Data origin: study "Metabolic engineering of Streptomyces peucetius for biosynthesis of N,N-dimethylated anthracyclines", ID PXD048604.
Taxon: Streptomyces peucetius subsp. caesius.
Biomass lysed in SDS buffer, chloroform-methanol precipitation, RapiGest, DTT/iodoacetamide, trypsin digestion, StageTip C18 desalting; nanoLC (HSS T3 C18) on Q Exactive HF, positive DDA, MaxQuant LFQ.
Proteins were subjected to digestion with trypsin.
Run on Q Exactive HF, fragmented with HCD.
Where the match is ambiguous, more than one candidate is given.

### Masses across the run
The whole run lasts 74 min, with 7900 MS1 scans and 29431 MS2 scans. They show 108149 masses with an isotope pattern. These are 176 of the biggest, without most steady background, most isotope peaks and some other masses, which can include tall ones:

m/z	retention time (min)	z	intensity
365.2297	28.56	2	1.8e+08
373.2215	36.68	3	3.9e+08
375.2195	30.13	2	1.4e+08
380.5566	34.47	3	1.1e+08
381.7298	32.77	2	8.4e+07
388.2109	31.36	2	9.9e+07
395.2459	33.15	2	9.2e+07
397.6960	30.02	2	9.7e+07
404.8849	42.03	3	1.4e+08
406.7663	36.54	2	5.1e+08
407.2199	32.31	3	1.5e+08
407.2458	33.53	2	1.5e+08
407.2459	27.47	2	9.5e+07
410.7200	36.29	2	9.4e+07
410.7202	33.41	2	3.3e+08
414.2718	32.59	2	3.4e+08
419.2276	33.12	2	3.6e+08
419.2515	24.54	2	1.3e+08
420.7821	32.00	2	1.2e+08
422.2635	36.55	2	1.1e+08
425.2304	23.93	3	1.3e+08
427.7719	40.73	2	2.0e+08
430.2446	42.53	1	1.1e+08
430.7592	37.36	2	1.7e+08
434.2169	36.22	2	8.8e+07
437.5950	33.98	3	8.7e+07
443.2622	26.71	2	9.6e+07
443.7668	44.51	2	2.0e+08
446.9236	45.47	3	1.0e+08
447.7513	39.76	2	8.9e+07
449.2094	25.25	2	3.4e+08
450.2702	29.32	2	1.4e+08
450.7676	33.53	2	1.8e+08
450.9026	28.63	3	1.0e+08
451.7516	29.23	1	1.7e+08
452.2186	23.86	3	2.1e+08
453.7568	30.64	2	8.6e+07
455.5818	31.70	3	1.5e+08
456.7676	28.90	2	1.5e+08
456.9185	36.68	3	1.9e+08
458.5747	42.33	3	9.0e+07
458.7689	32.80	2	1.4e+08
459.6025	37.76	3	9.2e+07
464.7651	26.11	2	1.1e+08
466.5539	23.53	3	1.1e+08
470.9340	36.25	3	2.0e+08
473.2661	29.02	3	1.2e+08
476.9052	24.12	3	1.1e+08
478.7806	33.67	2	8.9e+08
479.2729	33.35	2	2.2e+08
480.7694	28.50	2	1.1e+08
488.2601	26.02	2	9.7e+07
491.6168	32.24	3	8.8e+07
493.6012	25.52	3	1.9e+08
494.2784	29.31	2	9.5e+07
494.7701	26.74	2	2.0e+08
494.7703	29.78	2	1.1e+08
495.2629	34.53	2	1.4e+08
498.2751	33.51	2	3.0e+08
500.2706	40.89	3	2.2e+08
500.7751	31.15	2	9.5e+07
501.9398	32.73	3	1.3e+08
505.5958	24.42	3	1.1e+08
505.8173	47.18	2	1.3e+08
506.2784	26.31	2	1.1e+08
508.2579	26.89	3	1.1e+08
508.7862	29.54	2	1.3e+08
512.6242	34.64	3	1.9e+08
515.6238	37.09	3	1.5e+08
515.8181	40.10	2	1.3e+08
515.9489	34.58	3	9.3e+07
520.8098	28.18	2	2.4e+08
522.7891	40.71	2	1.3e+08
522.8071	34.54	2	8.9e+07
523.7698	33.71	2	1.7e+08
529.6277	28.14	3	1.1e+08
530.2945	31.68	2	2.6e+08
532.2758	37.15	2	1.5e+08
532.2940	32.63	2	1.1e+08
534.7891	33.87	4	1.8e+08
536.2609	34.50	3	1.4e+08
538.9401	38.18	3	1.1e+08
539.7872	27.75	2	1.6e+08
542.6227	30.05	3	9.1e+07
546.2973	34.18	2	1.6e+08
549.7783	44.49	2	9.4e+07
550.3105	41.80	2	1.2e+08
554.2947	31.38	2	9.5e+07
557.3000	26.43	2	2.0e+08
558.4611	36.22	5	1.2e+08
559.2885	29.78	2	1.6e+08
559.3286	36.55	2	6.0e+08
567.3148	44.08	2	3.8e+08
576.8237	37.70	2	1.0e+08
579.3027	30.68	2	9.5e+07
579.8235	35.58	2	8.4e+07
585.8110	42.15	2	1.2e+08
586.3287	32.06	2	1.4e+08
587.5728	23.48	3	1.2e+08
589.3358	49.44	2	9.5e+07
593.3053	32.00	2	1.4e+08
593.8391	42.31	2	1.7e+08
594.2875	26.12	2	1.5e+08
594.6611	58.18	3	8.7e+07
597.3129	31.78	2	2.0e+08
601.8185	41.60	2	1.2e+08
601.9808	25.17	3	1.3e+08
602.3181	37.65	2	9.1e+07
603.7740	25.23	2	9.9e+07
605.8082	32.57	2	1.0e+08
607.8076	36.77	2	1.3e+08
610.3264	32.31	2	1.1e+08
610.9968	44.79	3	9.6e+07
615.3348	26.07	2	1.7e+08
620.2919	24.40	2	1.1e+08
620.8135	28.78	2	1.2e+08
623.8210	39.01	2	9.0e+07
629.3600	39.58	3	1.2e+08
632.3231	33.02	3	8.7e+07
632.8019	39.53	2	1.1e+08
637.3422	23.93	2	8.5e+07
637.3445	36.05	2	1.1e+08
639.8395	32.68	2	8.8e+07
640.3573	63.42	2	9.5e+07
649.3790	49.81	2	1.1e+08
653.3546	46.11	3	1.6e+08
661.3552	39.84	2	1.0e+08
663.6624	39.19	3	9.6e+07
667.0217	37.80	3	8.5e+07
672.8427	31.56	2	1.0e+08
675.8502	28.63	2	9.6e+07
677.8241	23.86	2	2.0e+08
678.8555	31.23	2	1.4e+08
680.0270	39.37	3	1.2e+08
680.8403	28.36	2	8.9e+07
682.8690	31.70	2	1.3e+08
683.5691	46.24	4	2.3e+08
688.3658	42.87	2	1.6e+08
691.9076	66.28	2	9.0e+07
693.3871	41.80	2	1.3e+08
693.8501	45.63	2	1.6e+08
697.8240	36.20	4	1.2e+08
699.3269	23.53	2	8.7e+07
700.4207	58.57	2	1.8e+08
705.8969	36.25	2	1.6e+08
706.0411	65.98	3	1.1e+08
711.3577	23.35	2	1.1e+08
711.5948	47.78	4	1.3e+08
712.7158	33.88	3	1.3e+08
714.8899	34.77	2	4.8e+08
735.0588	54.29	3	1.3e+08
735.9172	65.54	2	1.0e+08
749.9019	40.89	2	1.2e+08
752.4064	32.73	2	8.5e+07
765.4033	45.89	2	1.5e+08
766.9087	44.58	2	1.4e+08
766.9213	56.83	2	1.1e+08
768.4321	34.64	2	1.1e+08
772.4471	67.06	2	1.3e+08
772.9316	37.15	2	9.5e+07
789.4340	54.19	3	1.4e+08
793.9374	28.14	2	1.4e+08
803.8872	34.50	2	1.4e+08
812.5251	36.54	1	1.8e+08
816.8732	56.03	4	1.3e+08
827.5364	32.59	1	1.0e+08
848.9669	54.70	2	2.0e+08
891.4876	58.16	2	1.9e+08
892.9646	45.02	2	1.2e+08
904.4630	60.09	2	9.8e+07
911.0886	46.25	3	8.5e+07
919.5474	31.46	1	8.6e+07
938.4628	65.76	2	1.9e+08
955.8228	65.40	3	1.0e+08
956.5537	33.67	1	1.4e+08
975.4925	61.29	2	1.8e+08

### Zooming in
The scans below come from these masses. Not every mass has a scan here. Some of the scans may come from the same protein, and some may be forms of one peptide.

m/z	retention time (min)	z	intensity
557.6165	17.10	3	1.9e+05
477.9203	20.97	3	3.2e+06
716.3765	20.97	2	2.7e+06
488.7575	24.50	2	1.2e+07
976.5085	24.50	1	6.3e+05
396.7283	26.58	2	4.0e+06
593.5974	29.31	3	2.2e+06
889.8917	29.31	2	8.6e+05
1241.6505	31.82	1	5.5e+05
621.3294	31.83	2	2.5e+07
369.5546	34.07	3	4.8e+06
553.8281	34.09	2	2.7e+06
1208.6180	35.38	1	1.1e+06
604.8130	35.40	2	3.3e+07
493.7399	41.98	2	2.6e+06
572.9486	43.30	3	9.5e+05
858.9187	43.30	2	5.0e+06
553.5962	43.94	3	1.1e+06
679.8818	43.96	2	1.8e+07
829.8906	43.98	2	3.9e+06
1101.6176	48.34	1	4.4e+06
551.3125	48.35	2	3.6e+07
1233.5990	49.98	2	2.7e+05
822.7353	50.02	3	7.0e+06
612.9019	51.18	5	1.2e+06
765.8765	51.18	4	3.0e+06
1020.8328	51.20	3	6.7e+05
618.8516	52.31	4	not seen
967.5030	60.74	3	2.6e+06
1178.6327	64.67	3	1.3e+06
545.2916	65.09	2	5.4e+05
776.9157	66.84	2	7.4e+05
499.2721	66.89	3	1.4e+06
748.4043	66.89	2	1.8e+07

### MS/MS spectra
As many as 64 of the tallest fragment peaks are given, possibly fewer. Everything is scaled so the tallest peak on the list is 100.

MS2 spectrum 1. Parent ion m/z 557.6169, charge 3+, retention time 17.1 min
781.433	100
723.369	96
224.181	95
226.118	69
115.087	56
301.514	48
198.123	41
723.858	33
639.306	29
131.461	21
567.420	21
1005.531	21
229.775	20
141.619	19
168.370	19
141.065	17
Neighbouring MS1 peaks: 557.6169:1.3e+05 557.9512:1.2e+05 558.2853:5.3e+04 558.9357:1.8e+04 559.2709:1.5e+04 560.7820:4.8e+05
Peptide matches:
1. PQPAANSSHPHSATLR | toss-up, 60%
Identified fragments: 198.12 (a2), 226.12 (b2), 723.37 (y14++), 781.43 (y7), 1005.53 (y9)

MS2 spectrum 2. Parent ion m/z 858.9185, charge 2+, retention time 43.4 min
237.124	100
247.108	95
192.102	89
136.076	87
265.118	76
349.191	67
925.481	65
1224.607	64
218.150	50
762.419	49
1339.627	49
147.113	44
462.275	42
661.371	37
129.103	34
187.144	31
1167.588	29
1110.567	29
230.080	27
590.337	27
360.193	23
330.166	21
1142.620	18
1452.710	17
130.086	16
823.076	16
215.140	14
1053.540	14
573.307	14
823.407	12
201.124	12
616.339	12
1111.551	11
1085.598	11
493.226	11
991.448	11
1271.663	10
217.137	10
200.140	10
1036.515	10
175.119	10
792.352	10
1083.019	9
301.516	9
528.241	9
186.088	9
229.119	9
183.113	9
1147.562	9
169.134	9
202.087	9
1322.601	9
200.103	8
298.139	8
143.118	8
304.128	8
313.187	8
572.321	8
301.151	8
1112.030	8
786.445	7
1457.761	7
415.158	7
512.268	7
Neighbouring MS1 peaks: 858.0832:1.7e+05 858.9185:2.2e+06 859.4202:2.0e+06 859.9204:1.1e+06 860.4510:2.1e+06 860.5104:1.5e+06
Peptide matches:
1. YTLDGGGQYTAQIMAK | near certain, 99%
Identified fragments: 129.10 (y1-H2O), 130.09 (y1-NH3), 136.08 (immonium Y), 147.11 (y1), 186.09 (internal GQ), 187.14 (internal TL-CO), 200.10 (internal AQ), 200.14 (y2-H2O), 201.12 (y2-NH3), 215.14 (internal TL), 218.15 (y2), 229.12 (internal LD), 237.12 (a2), 247.11 (b2-H2O), 265.12 (b2), 301.15 (internal TAQ), 313.19 (internal AQI), 330.17 (internal TLD), 349.19 (y3), 360.19 (b3-H2O), 462.28 (y4), 493.23 (b4), 573.31 (y5-NH3), 590.34 (y5), 661.37 (y6), 762.42 (y7), 792.35 (b8), 925.48 (y8), 1036.52 (y9-NH3), 1053.54 (y9), 1110.57 (y10), 1167.59 (y11), 1224.61 (y12), 1322.60 (y13-NH3), 1339.63 (y13), 1452.71 (y14)

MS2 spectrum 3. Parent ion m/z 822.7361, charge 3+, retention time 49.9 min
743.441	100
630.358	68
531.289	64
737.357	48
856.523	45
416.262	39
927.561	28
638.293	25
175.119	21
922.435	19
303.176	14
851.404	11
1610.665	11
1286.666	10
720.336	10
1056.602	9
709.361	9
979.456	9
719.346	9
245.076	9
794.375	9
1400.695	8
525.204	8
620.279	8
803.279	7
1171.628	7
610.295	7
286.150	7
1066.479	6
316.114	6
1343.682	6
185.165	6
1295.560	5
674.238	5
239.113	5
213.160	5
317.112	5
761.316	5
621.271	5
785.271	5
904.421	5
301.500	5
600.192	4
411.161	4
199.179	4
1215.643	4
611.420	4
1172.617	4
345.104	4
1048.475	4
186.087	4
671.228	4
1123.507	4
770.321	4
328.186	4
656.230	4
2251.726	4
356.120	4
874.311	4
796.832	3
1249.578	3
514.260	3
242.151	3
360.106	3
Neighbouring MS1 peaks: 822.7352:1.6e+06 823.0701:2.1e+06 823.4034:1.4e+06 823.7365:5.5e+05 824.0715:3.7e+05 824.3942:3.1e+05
Peptide matches:
1. HTGDNLVGGAGSGGDDEAILVDLQR | near certain, 99%
Identified fragments: 175.12 (y1), 185.17 (internal LV-CO), 186.09 (internal GGA), 213.16 (internal LV), 239.11 (b2), 242.15 (internal LQ), 245.08 (internal DE), 286.15 (y2-NH3), 303.18 (y2), 316.11 (internal DEA), 328.19 (internal LVD), 345.10 (internal GGDD), 360.11 (internal DDE), 411.16 (b4), 416.26 (y3), 514.26 (y4-NH3), 525.20 (b5), 531.29 (y4), 610.30 (a6), 620.28 (b6-H2O), 630.36 (y5), 638.29 (b6), 709.36 (a7), 719.35 (b7-H2O), 720.34 (b7-NH3), 737.36 (b7), 743.44 (y6), 761.32 (b17-H2O++), 770.32 (b17++), 794.38 (b8), 796.83 (b18-H2O++), 851.40 (b9), 856.52 (y7), 904.42 (b10-H2O), 922.44 (b10), 927.56 (y8), 979.46 (b11), 1048.48 (b12-H2O), 1056.60 (y9), 1066.48 (b12), 1123.51 (b13), 1171.63 (y10), 1286.67 (y11), 1295.56 (b15), 1343.68 (y12), 1400.70 (y13), 1610.67 (b18)

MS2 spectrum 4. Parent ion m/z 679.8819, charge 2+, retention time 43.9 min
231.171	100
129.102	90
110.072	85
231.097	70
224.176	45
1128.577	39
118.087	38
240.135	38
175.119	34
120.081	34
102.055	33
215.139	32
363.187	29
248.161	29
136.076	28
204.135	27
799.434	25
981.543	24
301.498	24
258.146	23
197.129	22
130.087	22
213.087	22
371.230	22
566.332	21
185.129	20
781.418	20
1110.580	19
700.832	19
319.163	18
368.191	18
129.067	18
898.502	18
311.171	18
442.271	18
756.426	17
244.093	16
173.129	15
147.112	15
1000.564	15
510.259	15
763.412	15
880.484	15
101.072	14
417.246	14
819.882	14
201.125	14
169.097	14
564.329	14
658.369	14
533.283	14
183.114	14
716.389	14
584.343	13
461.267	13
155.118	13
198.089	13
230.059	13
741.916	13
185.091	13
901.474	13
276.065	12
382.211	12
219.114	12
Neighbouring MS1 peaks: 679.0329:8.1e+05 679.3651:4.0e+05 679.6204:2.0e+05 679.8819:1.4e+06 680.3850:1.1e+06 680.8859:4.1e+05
Peptide matches:
1. EKIAAAGGTVTELV | near certain, 99%
Identified fragments: 102.06 (a1), 118.09 (y1), 231.17 (y2), 240.14 (b2-H2O), 258.15 (b2), 371.23 (b3), 442.27 (b4), 461.27 (y4), 566.33 (b6-H2O), 584.34 (b6), 781.42 (b9-H2O), 799.43 (b9), 880.48 (b10-H2O), 898.50 (b10), 981.54 (b11-H2O), 1110.58 (b12-H2O)

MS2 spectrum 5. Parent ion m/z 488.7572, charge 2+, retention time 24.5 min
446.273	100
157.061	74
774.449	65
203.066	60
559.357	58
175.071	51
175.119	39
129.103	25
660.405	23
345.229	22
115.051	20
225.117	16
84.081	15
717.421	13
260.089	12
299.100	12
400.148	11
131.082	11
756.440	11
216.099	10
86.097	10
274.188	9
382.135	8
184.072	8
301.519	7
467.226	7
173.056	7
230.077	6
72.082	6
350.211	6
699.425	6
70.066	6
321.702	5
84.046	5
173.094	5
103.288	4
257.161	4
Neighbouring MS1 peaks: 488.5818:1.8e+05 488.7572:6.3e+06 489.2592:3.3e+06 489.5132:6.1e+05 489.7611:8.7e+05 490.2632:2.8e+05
Peptide matches:
1. SDGGTLTAVR | near certain, 99%
Identified fragments: 72.08 (immonium V), 86.10 (immonium L/I), 115.05 (internal GG), 173.06 (internal DG), 173.09 (internal TA), 175.07 (a2), 175.12 (y1), 203.07 (b2), 216.10 (internal GGT), 230.08 (internal DGG), 257.16 (y2-NH3), 260.09 (b3), 274.19 (y2), 299.10 (b4-H2O), 321.70 (y6-H2O++), 345.23 (y3), 350.21 (y7-H2O++), 400.15 (b5-H2O), 446.27 (y4), 559.36 (y5), 660.41 (y6), 717.42 (y7), 756.44 (y8-H2O), 774.45 (y8)

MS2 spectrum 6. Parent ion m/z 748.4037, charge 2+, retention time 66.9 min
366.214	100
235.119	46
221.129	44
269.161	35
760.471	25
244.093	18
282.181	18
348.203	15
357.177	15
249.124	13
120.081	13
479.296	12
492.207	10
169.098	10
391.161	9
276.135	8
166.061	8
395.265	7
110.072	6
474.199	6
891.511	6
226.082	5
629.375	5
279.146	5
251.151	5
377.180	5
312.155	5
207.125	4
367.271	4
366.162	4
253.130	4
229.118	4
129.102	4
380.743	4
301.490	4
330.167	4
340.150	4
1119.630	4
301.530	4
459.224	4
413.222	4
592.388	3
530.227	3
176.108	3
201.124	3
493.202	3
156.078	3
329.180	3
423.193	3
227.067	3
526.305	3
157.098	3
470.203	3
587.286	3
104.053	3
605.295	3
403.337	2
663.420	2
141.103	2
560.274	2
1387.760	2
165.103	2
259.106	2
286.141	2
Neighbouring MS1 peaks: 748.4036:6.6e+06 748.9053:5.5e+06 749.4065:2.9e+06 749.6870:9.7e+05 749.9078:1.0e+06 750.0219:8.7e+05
Peptide matches:
1. TFQDLMPAILPHL | near certain, 99%
Identified fragments: 104.05 (immonium M), 110.07 (immonium H), 120.08 (immonium F), 141.10 (internal PA-CO), 169.10 (internal PA), 201.12 (internal DL-CO), 207.13 (internal PH-CO), 221.13 (a2), 229.12 (internal DL), 235.12 (internal PH), 244.09 (internal QD), 249.12 (b2), 251.15 (y2-H2O), 269.16 (y2), 276.14 (internal FQ), 282.18 (internal PAI), 348.20 (y3-H2O), 357.18 (internal QDL), 366.21 (y3), 377.18 (b3), 380.74 (y7++), 391.16 (internal FQD), 395.27 (internal PAIL), 413.22 (internal LMPA), 474.20 (b4-H2O), 479.30 (y4), 492.21 (b4), 587.29 (b5-H2O), 592.39 (y5), 605.30 (b5), 629.38 (internal PAILPH), 663.42 (y6), 760.47 (y7), 891.51 (y8), 1119.63 (y10)

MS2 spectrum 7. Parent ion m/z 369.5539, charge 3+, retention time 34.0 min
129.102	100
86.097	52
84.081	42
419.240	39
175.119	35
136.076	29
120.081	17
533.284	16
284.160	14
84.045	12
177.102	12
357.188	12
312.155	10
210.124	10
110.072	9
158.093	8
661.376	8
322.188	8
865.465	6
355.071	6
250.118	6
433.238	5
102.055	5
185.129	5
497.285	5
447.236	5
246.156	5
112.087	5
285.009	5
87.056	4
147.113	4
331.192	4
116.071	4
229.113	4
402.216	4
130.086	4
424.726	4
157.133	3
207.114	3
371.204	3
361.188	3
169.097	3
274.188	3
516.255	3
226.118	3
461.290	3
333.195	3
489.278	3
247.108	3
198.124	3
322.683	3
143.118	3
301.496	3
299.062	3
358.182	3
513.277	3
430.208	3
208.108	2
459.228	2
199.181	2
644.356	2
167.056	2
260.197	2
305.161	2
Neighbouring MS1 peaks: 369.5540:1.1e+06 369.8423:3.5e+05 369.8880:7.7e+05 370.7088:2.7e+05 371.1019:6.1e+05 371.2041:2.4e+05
Peptide matches:
1. LKGFKNPFR | near certain, 99%
Identified fragments: 84.08 (immonium K-NH3), 86.10 (immonium L/I), 87.06 (immonium N), 112.09 (immonium R-NH3), 120.08 (immonium F), 158.09 (y1-NH3), 175.12 (y1), 210.12 (y3++), 305.16 (y2-NH3), 322.19 (y2), 322.68 (y5-NH3++), 331.19 (y5++), 333.20 (internal KGF), 402.22 (y3-NH3), 419.24 (y3), 424.73 (y7-NH3++), 433.24 (y7++), 447.24 (internal GFKN), 461.29 (internal KGFK), 497.29 (y8++), 516.26 (y4-NH3), 533.28 (y4), 644.36 (y5-NH3), 661.38 (y5), 865.47 (y7)

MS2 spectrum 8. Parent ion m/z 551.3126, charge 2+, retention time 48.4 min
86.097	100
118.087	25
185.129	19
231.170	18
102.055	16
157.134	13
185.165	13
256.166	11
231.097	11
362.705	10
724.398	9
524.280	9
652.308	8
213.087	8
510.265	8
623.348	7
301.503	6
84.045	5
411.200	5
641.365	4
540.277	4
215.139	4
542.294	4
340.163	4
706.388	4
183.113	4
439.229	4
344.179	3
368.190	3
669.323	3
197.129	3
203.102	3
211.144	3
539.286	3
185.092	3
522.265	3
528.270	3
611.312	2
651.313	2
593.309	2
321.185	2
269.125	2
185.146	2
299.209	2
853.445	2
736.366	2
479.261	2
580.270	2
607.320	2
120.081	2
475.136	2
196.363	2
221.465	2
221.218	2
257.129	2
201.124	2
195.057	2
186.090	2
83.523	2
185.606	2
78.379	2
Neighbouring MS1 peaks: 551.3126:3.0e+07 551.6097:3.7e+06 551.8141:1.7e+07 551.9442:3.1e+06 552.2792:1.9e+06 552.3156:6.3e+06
Against scan 4, the neutral mass is about 257.14 Da lighter. Recurring here: scan 4's y1 and y2. Moved by the same mass: scan 4's b4 to 185.13 (b2 here), b9 to 542.29 (b7 here), b10 to 641.37 (b8 here).
Peptide matches:
1. IAAAGGTVTELV | near certain, 99%
Identified fragments: 84.05 (immonium E-H2O), 86.10 (immonium L/I), 102.06 (immonium E), 118.09 (y1), 157.13 (a2), 183.11 (internal TV-H2O), 185.13 (b2), 201.12 (internal TV), 203.10 (internal TE-CO), 213.09 (internal TE-H2O), 231.10 (internal TE), 231.17 (y2), 256.17 (b3), 344.18 (internal TEL), 524.28 (b7-H2O), 542.29 (b7), 623.35 (b8-H2O), 641.37 (b8), 724.40 (b9-H2O), 853.45 (b10-H2O)

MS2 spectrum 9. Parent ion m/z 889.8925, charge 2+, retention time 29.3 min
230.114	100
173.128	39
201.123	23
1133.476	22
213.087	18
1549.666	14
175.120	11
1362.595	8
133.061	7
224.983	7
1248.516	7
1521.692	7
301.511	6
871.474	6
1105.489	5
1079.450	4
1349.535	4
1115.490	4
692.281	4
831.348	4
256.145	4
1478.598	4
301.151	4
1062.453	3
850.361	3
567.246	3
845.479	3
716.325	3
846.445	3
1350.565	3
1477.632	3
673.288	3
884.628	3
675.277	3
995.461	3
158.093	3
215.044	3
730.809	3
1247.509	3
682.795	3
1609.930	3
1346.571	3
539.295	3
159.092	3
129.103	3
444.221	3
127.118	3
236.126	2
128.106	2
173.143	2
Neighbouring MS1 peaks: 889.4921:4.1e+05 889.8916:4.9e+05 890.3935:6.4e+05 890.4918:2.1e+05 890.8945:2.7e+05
Peptide matches:
1. TVTDPWSAHHDSSGAPN | near certain, 99%
Identified fragments: 133.06 (y1), 159.09 (immonium W), 173.13 (a2), 201.12 (b2), 213.09 (y2-NH3), 230.11 (y2), 301.15 (y3), 673.29 (y13-NH3++), 716.33 (internal PWSAHH), 730.81 (b14-H2O++), 995.46 (b9), 1079.45 (y11), 1247.51 (y12-H2O), 1248.52 (y12-NH3), 1362.60 (y13), 1549.67 (b15)

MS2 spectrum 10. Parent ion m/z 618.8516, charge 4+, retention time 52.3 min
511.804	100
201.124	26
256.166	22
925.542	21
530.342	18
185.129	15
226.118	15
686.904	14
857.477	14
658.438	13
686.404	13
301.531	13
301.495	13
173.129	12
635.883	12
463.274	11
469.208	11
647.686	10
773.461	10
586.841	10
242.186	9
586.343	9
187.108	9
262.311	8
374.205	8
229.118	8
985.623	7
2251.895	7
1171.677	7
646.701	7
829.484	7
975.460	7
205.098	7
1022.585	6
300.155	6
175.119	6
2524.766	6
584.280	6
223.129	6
Peptide matches:
1. LAALYPEGGEVTVADLVDKGAVRK with an M+1 precursor | very likely, 90%
Identified fragments: 185.13 (b2), 256.17 (b3), 300.16 (internal ADL), 374.21 (internal LYP), 530.34 (y5), 586.34 (y11++), 586.84 (y11++ isotope), 635.88 (y12++), 658.44 (y6), 686.40 (y13++), 686.90 (y13++ isotope), 773.46 (y7), 857.48 (y17++), 985.62 (y9), 1171.68 (y11)

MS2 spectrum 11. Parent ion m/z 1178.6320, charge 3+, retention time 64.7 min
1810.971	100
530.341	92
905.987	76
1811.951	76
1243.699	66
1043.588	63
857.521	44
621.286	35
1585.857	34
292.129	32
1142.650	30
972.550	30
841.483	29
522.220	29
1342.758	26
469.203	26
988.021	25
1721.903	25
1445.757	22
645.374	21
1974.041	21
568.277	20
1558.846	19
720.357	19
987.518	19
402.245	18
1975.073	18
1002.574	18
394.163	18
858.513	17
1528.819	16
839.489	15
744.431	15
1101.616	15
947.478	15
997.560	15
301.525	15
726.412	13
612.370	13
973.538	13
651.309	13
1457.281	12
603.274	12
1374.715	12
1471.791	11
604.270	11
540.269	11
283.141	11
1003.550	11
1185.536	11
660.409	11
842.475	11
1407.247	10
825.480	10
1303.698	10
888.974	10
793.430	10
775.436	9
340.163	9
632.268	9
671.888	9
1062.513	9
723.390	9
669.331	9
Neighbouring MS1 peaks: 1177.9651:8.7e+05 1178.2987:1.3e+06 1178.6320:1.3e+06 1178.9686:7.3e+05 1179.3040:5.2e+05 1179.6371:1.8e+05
Peptide matches:
1. TEYQVVNLDKLAALYPEGGEVTVADLVDKGAVR with an M+1 precursor | near certain, 99%
Identified fragments: 292.13 (internal YQ), 394.16 (b3), 402.25 (y4), 522.22 (b4), 530.34 (y5), 603.27 (b5-H2O), 604.27 (b5-NH3), 621.29 (b5), 645.37 (y6), 671.89 (y13++), 720.36 (b6), 723.39 (b13++), 726.41 (y7-H2O), 744.43 (y7), 793.43 (y16++), 857.52 (y8), 947.48 (b8), 972.55 (y9), 988.02 (y19++), 1043.59 (y10), 1062.51 (b9), 1142.65 (y11), 1243.70 (y12), 1303.70 (b11), 1342.76 (y13), 1374.72 (b12), 1407.25 (y27++), 1445.76 (b13), 1471.79 (y14), 1528.82 (y15), 1558.85 (b14), 1585.86 (y16), 1721.90 (b15), 1811.95 (y18)

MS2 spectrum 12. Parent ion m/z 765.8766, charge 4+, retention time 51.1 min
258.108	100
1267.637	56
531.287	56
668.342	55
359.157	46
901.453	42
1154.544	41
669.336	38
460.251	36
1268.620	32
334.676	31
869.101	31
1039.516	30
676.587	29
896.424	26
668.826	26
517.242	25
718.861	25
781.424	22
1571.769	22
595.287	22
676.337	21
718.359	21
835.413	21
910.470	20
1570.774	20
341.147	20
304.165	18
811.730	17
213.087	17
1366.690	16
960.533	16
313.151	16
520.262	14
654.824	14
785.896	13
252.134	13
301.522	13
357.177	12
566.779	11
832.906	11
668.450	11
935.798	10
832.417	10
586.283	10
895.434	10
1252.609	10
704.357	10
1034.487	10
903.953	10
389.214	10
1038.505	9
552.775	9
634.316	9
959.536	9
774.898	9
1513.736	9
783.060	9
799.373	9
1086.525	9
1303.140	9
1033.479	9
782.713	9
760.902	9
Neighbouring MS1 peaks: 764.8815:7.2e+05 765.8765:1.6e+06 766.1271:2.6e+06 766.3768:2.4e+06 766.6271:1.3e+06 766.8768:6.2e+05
Peptide matches:
1. DAATPTASGGRPGDHVGFVLDEELHAAVDR | near certain, 99%
Identified fragments: 258.11 (b3), 304.17 (y8+++), 334.68 (y6++), 341.15 (b4-H2O), 357.18 (internal PTAS), 359.16 (b4), 389.21 (y3), 460.25 (y4), 520.26 (y9++), 531.29 (y5), 634.32 (y11++), 668.34 (y6), 781.42 (y7), 782.71 (y22+++), 785.90 (y14++), 811.73 (y23+++), 835.41 (y24+++), 869.10 (y25+++), 895.43 (y16-NH3++), 901.45 (y26+++), 903.95 (y16++), 910.47 (y8), 1038.51 (y19++), 1039.52 (y9), 1154.54 (y10), 1252.61 (y24++), 1267.64 (y11), 1303.14 (y25++), 1366.69 (y12), 1513.74 (y13), 1570.77 (y14), 1571.77 (y14 isotope)

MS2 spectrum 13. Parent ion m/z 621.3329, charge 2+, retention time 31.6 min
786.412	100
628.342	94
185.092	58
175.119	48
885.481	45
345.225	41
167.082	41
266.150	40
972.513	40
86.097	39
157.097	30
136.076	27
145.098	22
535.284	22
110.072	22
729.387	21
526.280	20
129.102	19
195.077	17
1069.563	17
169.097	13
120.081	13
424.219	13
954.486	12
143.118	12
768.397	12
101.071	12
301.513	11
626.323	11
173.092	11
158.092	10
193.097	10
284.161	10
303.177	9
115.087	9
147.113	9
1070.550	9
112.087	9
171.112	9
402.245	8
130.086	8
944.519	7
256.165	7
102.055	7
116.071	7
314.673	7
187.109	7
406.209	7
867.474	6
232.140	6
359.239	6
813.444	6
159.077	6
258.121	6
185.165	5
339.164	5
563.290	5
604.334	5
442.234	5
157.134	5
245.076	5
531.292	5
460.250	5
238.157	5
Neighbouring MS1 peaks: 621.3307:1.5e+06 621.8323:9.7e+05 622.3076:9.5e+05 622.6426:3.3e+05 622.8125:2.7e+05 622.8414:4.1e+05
Peptide matches:
1. TAPSVGTPADLGR | very likely, 90%
Identified fragments: 86.10 (immonium L/I), 112.09 (immonium R-NH3), 129.10 (internal VG-CO), 143.12 (internal LG-CO), 145.10 (a2), 157.10 (internal VG), 158.09 (y1-NH3), 159.08 (internal GT), 167.08 (internal PS-H2O), 169.10 (internal AP), 171.11 (internal LG), 173.09 (b2), 175.12 (y1), 185.09 (internal PS), 187.11 (internal SV), 232.14 (y2), 266.15 (internal PSV-H2O), 284.16 (internal PSV), 314.67 (y6++), 339.16 (b4-H2O), 345.23 (y3), 460.25 (y4), 526.28 (y11-H2O++), 531.29 (y5), 535.28 (y11++), 628.34 (y6), 729.39 (y7), 768.40 (y8-H2O), 786.41 (y8), 867.47 (y9-H2O), 885.48 (y9), 972.51 (y10), 1069.56 (y11)

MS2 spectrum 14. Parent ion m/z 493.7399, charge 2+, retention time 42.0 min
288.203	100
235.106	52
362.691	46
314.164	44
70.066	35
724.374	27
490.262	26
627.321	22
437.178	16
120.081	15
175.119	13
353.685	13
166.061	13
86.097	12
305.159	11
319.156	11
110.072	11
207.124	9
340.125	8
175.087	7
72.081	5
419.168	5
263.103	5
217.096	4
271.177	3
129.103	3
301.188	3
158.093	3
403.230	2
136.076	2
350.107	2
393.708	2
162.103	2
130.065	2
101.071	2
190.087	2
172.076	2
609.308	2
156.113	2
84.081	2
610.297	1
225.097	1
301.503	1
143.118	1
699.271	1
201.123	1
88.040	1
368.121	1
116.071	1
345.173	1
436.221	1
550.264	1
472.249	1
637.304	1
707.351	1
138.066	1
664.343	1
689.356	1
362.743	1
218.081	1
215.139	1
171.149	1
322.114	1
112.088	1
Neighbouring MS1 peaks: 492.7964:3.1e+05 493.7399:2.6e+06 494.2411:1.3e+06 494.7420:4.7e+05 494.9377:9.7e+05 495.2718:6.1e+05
Peptide matches:
1. DFPHSDLR | near certain, 99%
Identified fragments: 70.07 (immonium P), 86.10 (immonium L/I), 88.04 (a1), 110.07 (immonium H), 112.09 (immonium R-NH3), 120.08 (immonium F), 158.09 (y1-NH3), 175.12 (y1), 225.10 (internal HS), 235.11 (a2), 263.10 (b2), 271.18 (y2-NH3), 288.20 (y2), 305.16 (y5-H2O++), 314.16 (y5++), 322.11 (internal HSD-H2O), 340.13 (internal HSD), 353.69 (y6-H2O++), 362.69 (y6++), 403.23 (y3), 436.22 (y7++), 437.18 (internal PHSD), 472.25 (y4-H2O), 490.26 (y4), 550.26 (internal PHSDL), 609.31 (y5-H2O), 610.30 (y5-NH3), 627.32 (y5), 699.27 (b6), 707.35 (y6-NH3), 724.37 (y6)

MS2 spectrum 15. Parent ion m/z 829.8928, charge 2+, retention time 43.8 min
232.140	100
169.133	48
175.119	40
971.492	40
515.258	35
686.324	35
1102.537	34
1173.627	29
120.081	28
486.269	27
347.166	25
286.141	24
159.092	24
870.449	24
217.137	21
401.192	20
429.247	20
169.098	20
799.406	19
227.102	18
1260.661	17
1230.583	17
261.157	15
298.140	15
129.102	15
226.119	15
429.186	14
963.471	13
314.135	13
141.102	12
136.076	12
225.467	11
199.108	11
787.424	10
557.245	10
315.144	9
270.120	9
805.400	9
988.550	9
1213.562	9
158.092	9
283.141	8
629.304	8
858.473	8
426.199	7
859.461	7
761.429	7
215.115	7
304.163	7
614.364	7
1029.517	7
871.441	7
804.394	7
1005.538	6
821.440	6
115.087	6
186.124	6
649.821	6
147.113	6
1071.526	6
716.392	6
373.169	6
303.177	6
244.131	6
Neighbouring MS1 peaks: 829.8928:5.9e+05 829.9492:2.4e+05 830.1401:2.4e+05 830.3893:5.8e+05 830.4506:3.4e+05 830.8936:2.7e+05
Peptide matches:
1. AGGGWQMTALGNPAN(deam)GR | near certain, 99%
Identified fragments: 141.10 (internal PA-CO), 158.09 (a3), 159.09 (immonium W), 169.10 (internal PA), 175.12 (y1), 215.12 (y2-NH3), 232.14 (y2), 283.14 (internal NPA), 315.14 (internal WQ), 347.17 (y3), 401.19 (a5), 429.19 (b5), 515.26 (y5), 557.25 (b6), 629.30 (y6), 686.32 (y7), 799.41 (y8), 870.45 (y9), 971.49 (y10), 1102.54 (y11), 1213.56 (y12-NH3), 1230.58 (y12)

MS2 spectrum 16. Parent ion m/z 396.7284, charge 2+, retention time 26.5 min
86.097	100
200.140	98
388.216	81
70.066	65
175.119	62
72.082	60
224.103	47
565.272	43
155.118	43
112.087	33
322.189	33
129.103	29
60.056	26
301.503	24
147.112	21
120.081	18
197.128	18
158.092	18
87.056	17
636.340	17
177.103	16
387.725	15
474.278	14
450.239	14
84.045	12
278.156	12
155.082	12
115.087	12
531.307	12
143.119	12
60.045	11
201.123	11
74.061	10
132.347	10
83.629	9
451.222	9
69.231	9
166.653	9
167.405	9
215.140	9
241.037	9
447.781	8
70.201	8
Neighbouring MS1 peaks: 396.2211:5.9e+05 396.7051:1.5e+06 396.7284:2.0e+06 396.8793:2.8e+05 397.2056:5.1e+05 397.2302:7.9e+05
Peptide matches:
1. RGLFGSR | very likely, 90%
Identified fragments: 60.05 (immonium S), 86.10 (immonium L/I), 112.09 (immonium R-NH3), 120.08 (immonium F), 158.09 (y1-NH3), 175.12 (y1), 387.73 (prec-H2O++), 388.22 (prec-NH3++), 474.28 (b4), 531.31 (b5), 636.34 (y6)

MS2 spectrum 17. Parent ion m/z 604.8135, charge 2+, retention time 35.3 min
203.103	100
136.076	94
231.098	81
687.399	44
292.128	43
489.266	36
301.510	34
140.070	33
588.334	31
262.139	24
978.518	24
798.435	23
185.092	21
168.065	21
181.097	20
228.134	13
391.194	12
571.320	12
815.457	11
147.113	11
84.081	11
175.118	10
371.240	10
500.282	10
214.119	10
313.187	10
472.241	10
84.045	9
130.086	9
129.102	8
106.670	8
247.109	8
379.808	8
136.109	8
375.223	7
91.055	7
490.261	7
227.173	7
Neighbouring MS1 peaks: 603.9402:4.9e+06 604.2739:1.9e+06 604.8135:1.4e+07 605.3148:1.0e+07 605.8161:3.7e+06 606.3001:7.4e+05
Peptide matches:
1. TEYQVVNLDK | near certain, 99%
Identified fragments: 84.05 (immonium E-H2O), 84.08 (immonium K-NH3), 129.10 (y1-H2O), 130.09 (y1-NH3), 136.08 (immonium Y), 147.11 (y1), 203.10 (a2), 214.12 (internal VN), 228.13 (internal QV), 231.10 (b2), 262.14 (y2), 292.13 (internal YQ), 313.19 (internal VVN), 375.22 (y3), 391.19 (internal YQV), 472.24 (y4-NH3), 489.27 (y4), 490.26 (internal YQVV), 588.33 (y5), 687.40 (y6), 798.44 (y7-NH3), 815.46 (y7), 978.52 (y8)

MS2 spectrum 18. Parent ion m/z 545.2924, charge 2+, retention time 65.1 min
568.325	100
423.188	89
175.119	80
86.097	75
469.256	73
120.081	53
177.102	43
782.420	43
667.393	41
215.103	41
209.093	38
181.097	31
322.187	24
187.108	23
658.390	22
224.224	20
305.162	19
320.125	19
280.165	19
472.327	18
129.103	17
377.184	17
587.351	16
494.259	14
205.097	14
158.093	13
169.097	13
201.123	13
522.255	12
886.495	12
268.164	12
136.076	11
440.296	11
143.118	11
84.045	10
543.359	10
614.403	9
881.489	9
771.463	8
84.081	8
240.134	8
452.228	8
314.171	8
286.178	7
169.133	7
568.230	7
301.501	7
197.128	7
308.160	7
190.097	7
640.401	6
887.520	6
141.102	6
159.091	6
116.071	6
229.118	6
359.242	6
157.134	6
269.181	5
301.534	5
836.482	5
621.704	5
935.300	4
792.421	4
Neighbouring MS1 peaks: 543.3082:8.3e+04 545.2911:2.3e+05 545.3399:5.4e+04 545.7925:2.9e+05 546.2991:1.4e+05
Peptide matches:
1. (pyro)-QPVDVVFFR | near certain, 99%
Identified fragments: 84.05 (a1), 120.08 (immonium F), 158.09 (y1-NH3), 169.13 (internal PV-CO), 175.12 (y1), 181.10 (a2), 187.11 (internal VD-CO), 197.13 (internal PV), 209.09 (b2), 215.10 (internal VD), 280.17 (a3), 305.16 (y2-NH3), 308.16 (b3), 314.17 (internal VDV), 322.19 (y2), 423.19 (b4), 452.23 (y3-NH3), 469.26 (y3), 494.26 (a5), 522.26 (b5), 568.33 (y4), 667.39 (y5), 782.42 (y6), 881.49 (y7)

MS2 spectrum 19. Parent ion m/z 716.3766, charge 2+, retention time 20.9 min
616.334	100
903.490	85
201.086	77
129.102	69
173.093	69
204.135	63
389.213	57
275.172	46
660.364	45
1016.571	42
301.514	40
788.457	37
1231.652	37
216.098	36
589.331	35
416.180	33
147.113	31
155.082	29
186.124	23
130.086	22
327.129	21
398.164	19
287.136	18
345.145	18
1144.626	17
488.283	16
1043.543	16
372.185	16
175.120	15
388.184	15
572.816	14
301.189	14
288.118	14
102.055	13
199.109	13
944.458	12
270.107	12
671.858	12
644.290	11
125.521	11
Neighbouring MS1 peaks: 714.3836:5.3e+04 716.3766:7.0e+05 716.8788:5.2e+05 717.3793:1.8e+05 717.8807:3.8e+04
Peptide matches:
1. AESGAIDKATVNAGK | near certain, 99%
Identified fragments: 102.06 (immonium E), 129.10 (y1-H2O), 130.09 (y1-NH3), 147.11 (y1), 173.09 (a2), 186.12 (y2-H2O), 201.09 (b2), 204.14 (y2), 216.10 (internal SGA), 270.11 (b3-H2O), 275.17 (y3), 288.12 (b3), 301.19 (internal KAT), 327.13 (b4-H2O), 345.15 (b4), 372.19 (y4-NH3), 388.18 (a5), 389.21 (y4), 398.16 (b5-H2O), 416.18 (b5), 488.28 (y5), 572.82 (y12++), 589.33 (y6), 616.33 (y13++), 644.29 (b7), 660.36 (y7), 671.86 (y14-H2O++), 788.46 (y8), 903.49 (y9), 944.46 (b10), 1016.57 (y10), 1043.54 (b11), 1144.63 (y12), 1231.65 (y13)

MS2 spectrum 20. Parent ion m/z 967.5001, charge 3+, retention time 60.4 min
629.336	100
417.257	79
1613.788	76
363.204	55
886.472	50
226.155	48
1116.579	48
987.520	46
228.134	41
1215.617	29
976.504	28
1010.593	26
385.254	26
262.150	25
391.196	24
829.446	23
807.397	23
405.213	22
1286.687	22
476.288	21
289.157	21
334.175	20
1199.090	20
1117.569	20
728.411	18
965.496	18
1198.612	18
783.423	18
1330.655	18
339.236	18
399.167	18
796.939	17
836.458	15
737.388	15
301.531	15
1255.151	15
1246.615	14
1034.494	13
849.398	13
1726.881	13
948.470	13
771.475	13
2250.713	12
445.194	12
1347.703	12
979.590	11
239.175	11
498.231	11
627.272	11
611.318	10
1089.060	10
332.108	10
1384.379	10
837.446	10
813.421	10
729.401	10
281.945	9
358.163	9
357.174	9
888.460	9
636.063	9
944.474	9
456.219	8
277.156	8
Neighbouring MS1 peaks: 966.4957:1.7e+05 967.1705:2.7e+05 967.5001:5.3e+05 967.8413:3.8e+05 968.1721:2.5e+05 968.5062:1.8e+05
Peptide matches:
1. AVGYLSDELPKLPWDVETGTVPDKGGR with an M+1 precursor | near certain, 99%
Identified fragments: 226.16 (internal PK), 228.13 (b3), 277.16 (internal YL), 289.16 (y3), 332.11 (internal SDE), 334.18 (internal GYL), 339.24 (internal LPK), 358.16 (internal DEL), 363.20 (a4), 391.20 (b4), 399.17 (internal PWD), 417.26 (y4), 445.19 (internal LSDE), 498.23 (internal PWDV), 611.32 (y6-H2O), 627.27 (internal PWDVE), 629.34 (y6), 728.41 (y7), 807.40 (y15++), 829.45 (y8), 886.47 (y9), 948.47 (b9), 976.50 (y18++), 987.52 (y10), 1089.06 (y20-NH3++), 1116.58 (y11), 1198.61 (y22++), 1215.62 (y12), 1246.62 (y23-NH3++), 1255.15 (y23++), 1286.69 (b12), 1330.66 (y13), 1613.79 (y15), 1726.88 (y16)

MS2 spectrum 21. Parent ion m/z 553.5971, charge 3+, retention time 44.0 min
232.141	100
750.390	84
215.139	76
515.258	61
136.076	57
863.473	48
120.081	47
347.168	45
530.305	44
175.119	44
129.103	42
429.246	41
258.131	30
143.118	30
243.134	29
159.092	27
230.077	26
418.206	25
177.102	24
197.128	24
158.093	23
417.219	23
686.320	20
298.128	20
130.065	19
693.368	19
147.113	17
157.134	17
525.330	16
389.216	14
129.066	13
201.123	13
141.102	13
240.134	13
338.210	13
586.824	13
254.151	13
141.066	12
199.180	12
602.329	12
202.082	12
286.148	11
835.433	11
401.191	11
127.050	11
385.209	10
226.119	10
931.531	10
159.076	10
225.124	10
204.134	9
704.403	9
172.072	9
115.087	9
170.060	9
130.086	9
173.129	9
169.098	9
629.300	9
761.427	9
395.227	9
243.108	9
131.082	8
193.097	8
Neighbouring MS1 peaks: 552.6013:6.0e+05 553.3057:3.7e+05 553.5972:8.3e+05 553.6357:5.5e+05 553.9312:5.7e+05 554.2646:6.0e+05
The same neutral mass as scan 15, in a different charge state and at about the same time. Recurring here: scan 15's y1, y2, y3, y5, y6 and y7.
Peptide matches:
1. AGGGWQMTALGNPAN(deam)GR | near certain, 99%
Identified fragments: 129.07 (b2), 158.09 (a3), 159.09 (immonium W), 172.07 (internal GGG), 175.12 (y1), 232.14 (y2), 243.11 (b4), 258.13 (y5++), 347.17 (y3), 417.22 (internal MTAL), 418.21 (y4), 515.26 (y5), 629.30 (y6), 686.32 (y7)

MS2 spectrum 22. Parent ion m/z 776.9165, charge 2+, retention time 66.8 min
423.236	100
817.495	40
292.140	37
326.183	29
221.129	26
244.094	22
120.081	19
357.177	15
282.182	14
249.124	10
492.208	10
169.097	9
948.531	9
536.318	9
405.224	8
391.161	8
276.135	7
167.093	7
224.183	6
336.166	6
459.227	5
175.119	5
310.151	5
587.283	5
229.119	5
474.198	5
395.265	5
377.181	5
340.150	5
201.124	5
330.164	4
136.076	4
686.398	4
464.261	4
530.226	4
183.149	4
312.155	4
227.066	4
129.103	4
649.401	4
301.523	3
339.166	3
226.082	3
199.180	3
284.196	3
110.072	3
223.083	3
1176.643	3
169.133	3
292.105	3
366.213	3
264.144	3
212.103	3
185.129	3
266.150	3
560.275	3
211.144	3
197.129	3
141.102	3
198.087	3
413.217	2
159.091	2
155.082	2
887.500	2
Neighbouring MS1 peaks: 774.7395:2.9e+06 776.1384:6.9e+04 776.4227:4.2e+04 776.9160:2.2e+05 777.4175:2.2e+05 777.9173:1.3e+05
Relative to scan 6, this peptide measures about 57.03 Da heavier. Shared peaks include that scan's b2, b3 and b4. Moved by the same mass: scan 6's y2 to 326.18, y3 to 423.24, y4 to 536.32, y5 to 649.40, y7 to 817.50.
Peptide matches:
1. TFQDLMPAILPH(cam)L | likely, 75%
Identified fragments: 110.07 (immonium H), 120.08 (immonium F), 141.10 (internal PA-CO), 169.10 (internal PA), 183.15 (internal LP-CO), 185.13 (internal AI), 201.12 (internal DL-CO), 211.14 (internal LP), 221.13 (a2), 229.12 (internal DL), 244.09 (internal QD), 249.12 (b2), 264.14 (internal PH(cam)-CO), 276.14 (internal FQ), 282.18 (internal PAI), 292.14 (internal PH(cam)), 326.18 (y2), 357.18 (internal QDL), 377.18 (b3), 391.16 (internal FQD), 395.27 (internal PAIL), 405.22 (y3-H2O), 423.24 (y3), 474.20 (b4-H2O), 492.21 (b4), 536.32 (y4), 587.28 (b5-H2O), 649.40 (y5), 686.40 (internal PAILPH(cam)), 817.50 (y7), 948.53 (y8), 1176.64 (y10)

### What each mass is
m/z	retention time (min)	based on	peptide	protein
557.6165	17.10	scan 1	PQPAANSSHPHSATLR (uncertain)	-
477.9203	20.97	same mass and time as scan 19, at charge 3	AESGAIDKATVNAGK	-
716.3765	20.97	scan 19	AESGAIDKATVNAGK	-
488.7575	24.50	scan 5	SDGGTLTAVR	TerD family protein (A0ABY6I3G1)
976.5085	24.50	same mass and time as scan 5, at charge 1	SDGGTLTAVR	TerD family protein (A0ABY6I3G1)
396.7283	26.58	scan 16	RGLFGSR	TerD family protein (A0ABY6I3G1)
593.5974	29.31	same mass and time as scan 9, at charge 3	TVTDPWSAHHDSSGAPN	-
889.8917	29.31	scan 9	TVTDPWSAHHDSSGAPN	-
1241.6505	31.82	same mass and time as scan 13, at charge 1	TAPSVGTPADLGR	-
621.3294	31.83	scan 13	TAPSVGTPADLGR	-
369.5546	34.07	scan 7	LKGFKNPFR	rplO
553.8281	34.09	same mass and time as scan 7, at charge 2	LKGFKNPFR	rplO
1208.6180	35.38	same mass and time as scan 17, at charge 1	TEYQVVNLDK	rplO
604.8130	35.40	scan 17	TEYQVVNLDK	rplO
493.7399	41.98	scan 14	DFPHSDLR	-
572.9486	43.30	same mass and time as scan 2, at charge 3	YTLDGGGQYTAQIMAK	TerD family protein (A0ABY6I3G1)
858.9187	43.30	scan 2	YTLDGGGQYTAQIMAK	TerD family protein (A0ABY6I3G1)
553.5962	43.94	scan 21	AGGGWQMTALGNPAN(deam)GR	TerD family protein (A0ABY6I3G1)
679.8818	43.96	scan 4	EKIAAAGGTVTELV	rplO
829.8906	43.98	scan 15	AGGGWQMTALGNPAN(deam)GR	TerD family protein (A0ABY6I3G1)
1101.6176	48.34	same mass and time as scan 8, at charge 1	IAAAGGTVTELV	rplO
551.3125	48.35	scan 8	IAAAGGTVTELV	rplO
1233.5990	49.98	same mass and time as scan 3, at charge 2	HTGDNLVGGAGSGGDDEAILVDLQR	TerD family protein (A0ABY6I3G1)
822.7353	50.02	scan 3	HTGDNLVGGAGSGGDDEAILVDLQR	TerD family protein (A0ABY6I3G1)
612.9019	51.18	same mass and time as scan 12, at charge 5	DAATPTASGGRPGDHVGFVLDEELHAAVDR	-
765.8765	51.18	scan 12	DAATPTASGGRPGDHVGFVLDEELHAAVDR	-
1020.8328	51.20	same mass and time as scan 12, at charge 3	DAATPTASGGRPGDHVGFVLDEELHAAVDR	-
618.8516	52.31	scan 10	LAALYPEGGEVTVADLVDKGAVRK with an M+1 precursor	rplO
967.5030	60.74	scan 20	AVGYLSDELPKLPWDVETGTVPDKGGR with an M+1 precursor	-
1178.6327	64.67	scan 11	TEYQVVNLDKLAALYPEGGEVTVADLVDKGAVR with an M+1 precursor	rplO
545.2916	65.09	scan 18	(pyro)-QPVDVVFFR	TerD family protein (A0ABY6I3G1)
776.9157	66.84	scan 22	TFQDLMPAILPH(cam)L (uncertain)	TerD family protein (A0ABY6I3G1), if the peptide is right
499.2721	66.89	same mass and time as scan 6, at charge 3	TFQDLMPAILPHL	TerD family protein (A0ABY6I3G1)
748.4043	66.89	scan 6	TFQDLMPAILPHL	TerD family protein (A0ABY6I3G1)

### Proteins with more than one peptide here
- Scans 2, 3, 5, 6, 15, 16, 18 and 21: 7 peptides of TerD family protein (OGH68_08500, A0ABY6I3G1). These scans cover residues 16-25, 36-42, 59-67, 78-102, 144-159 and 163-192 of its 192 residues. Scan 22 may belong here too.
- Scans 4, 7, 8, 10, 11 and 17: 6 peptides of Large ribosomal subunit protein uL15 (rplO, A0ABY6IAZ9). These scans cover residues 67-109 and 138-151 of its 151 residues.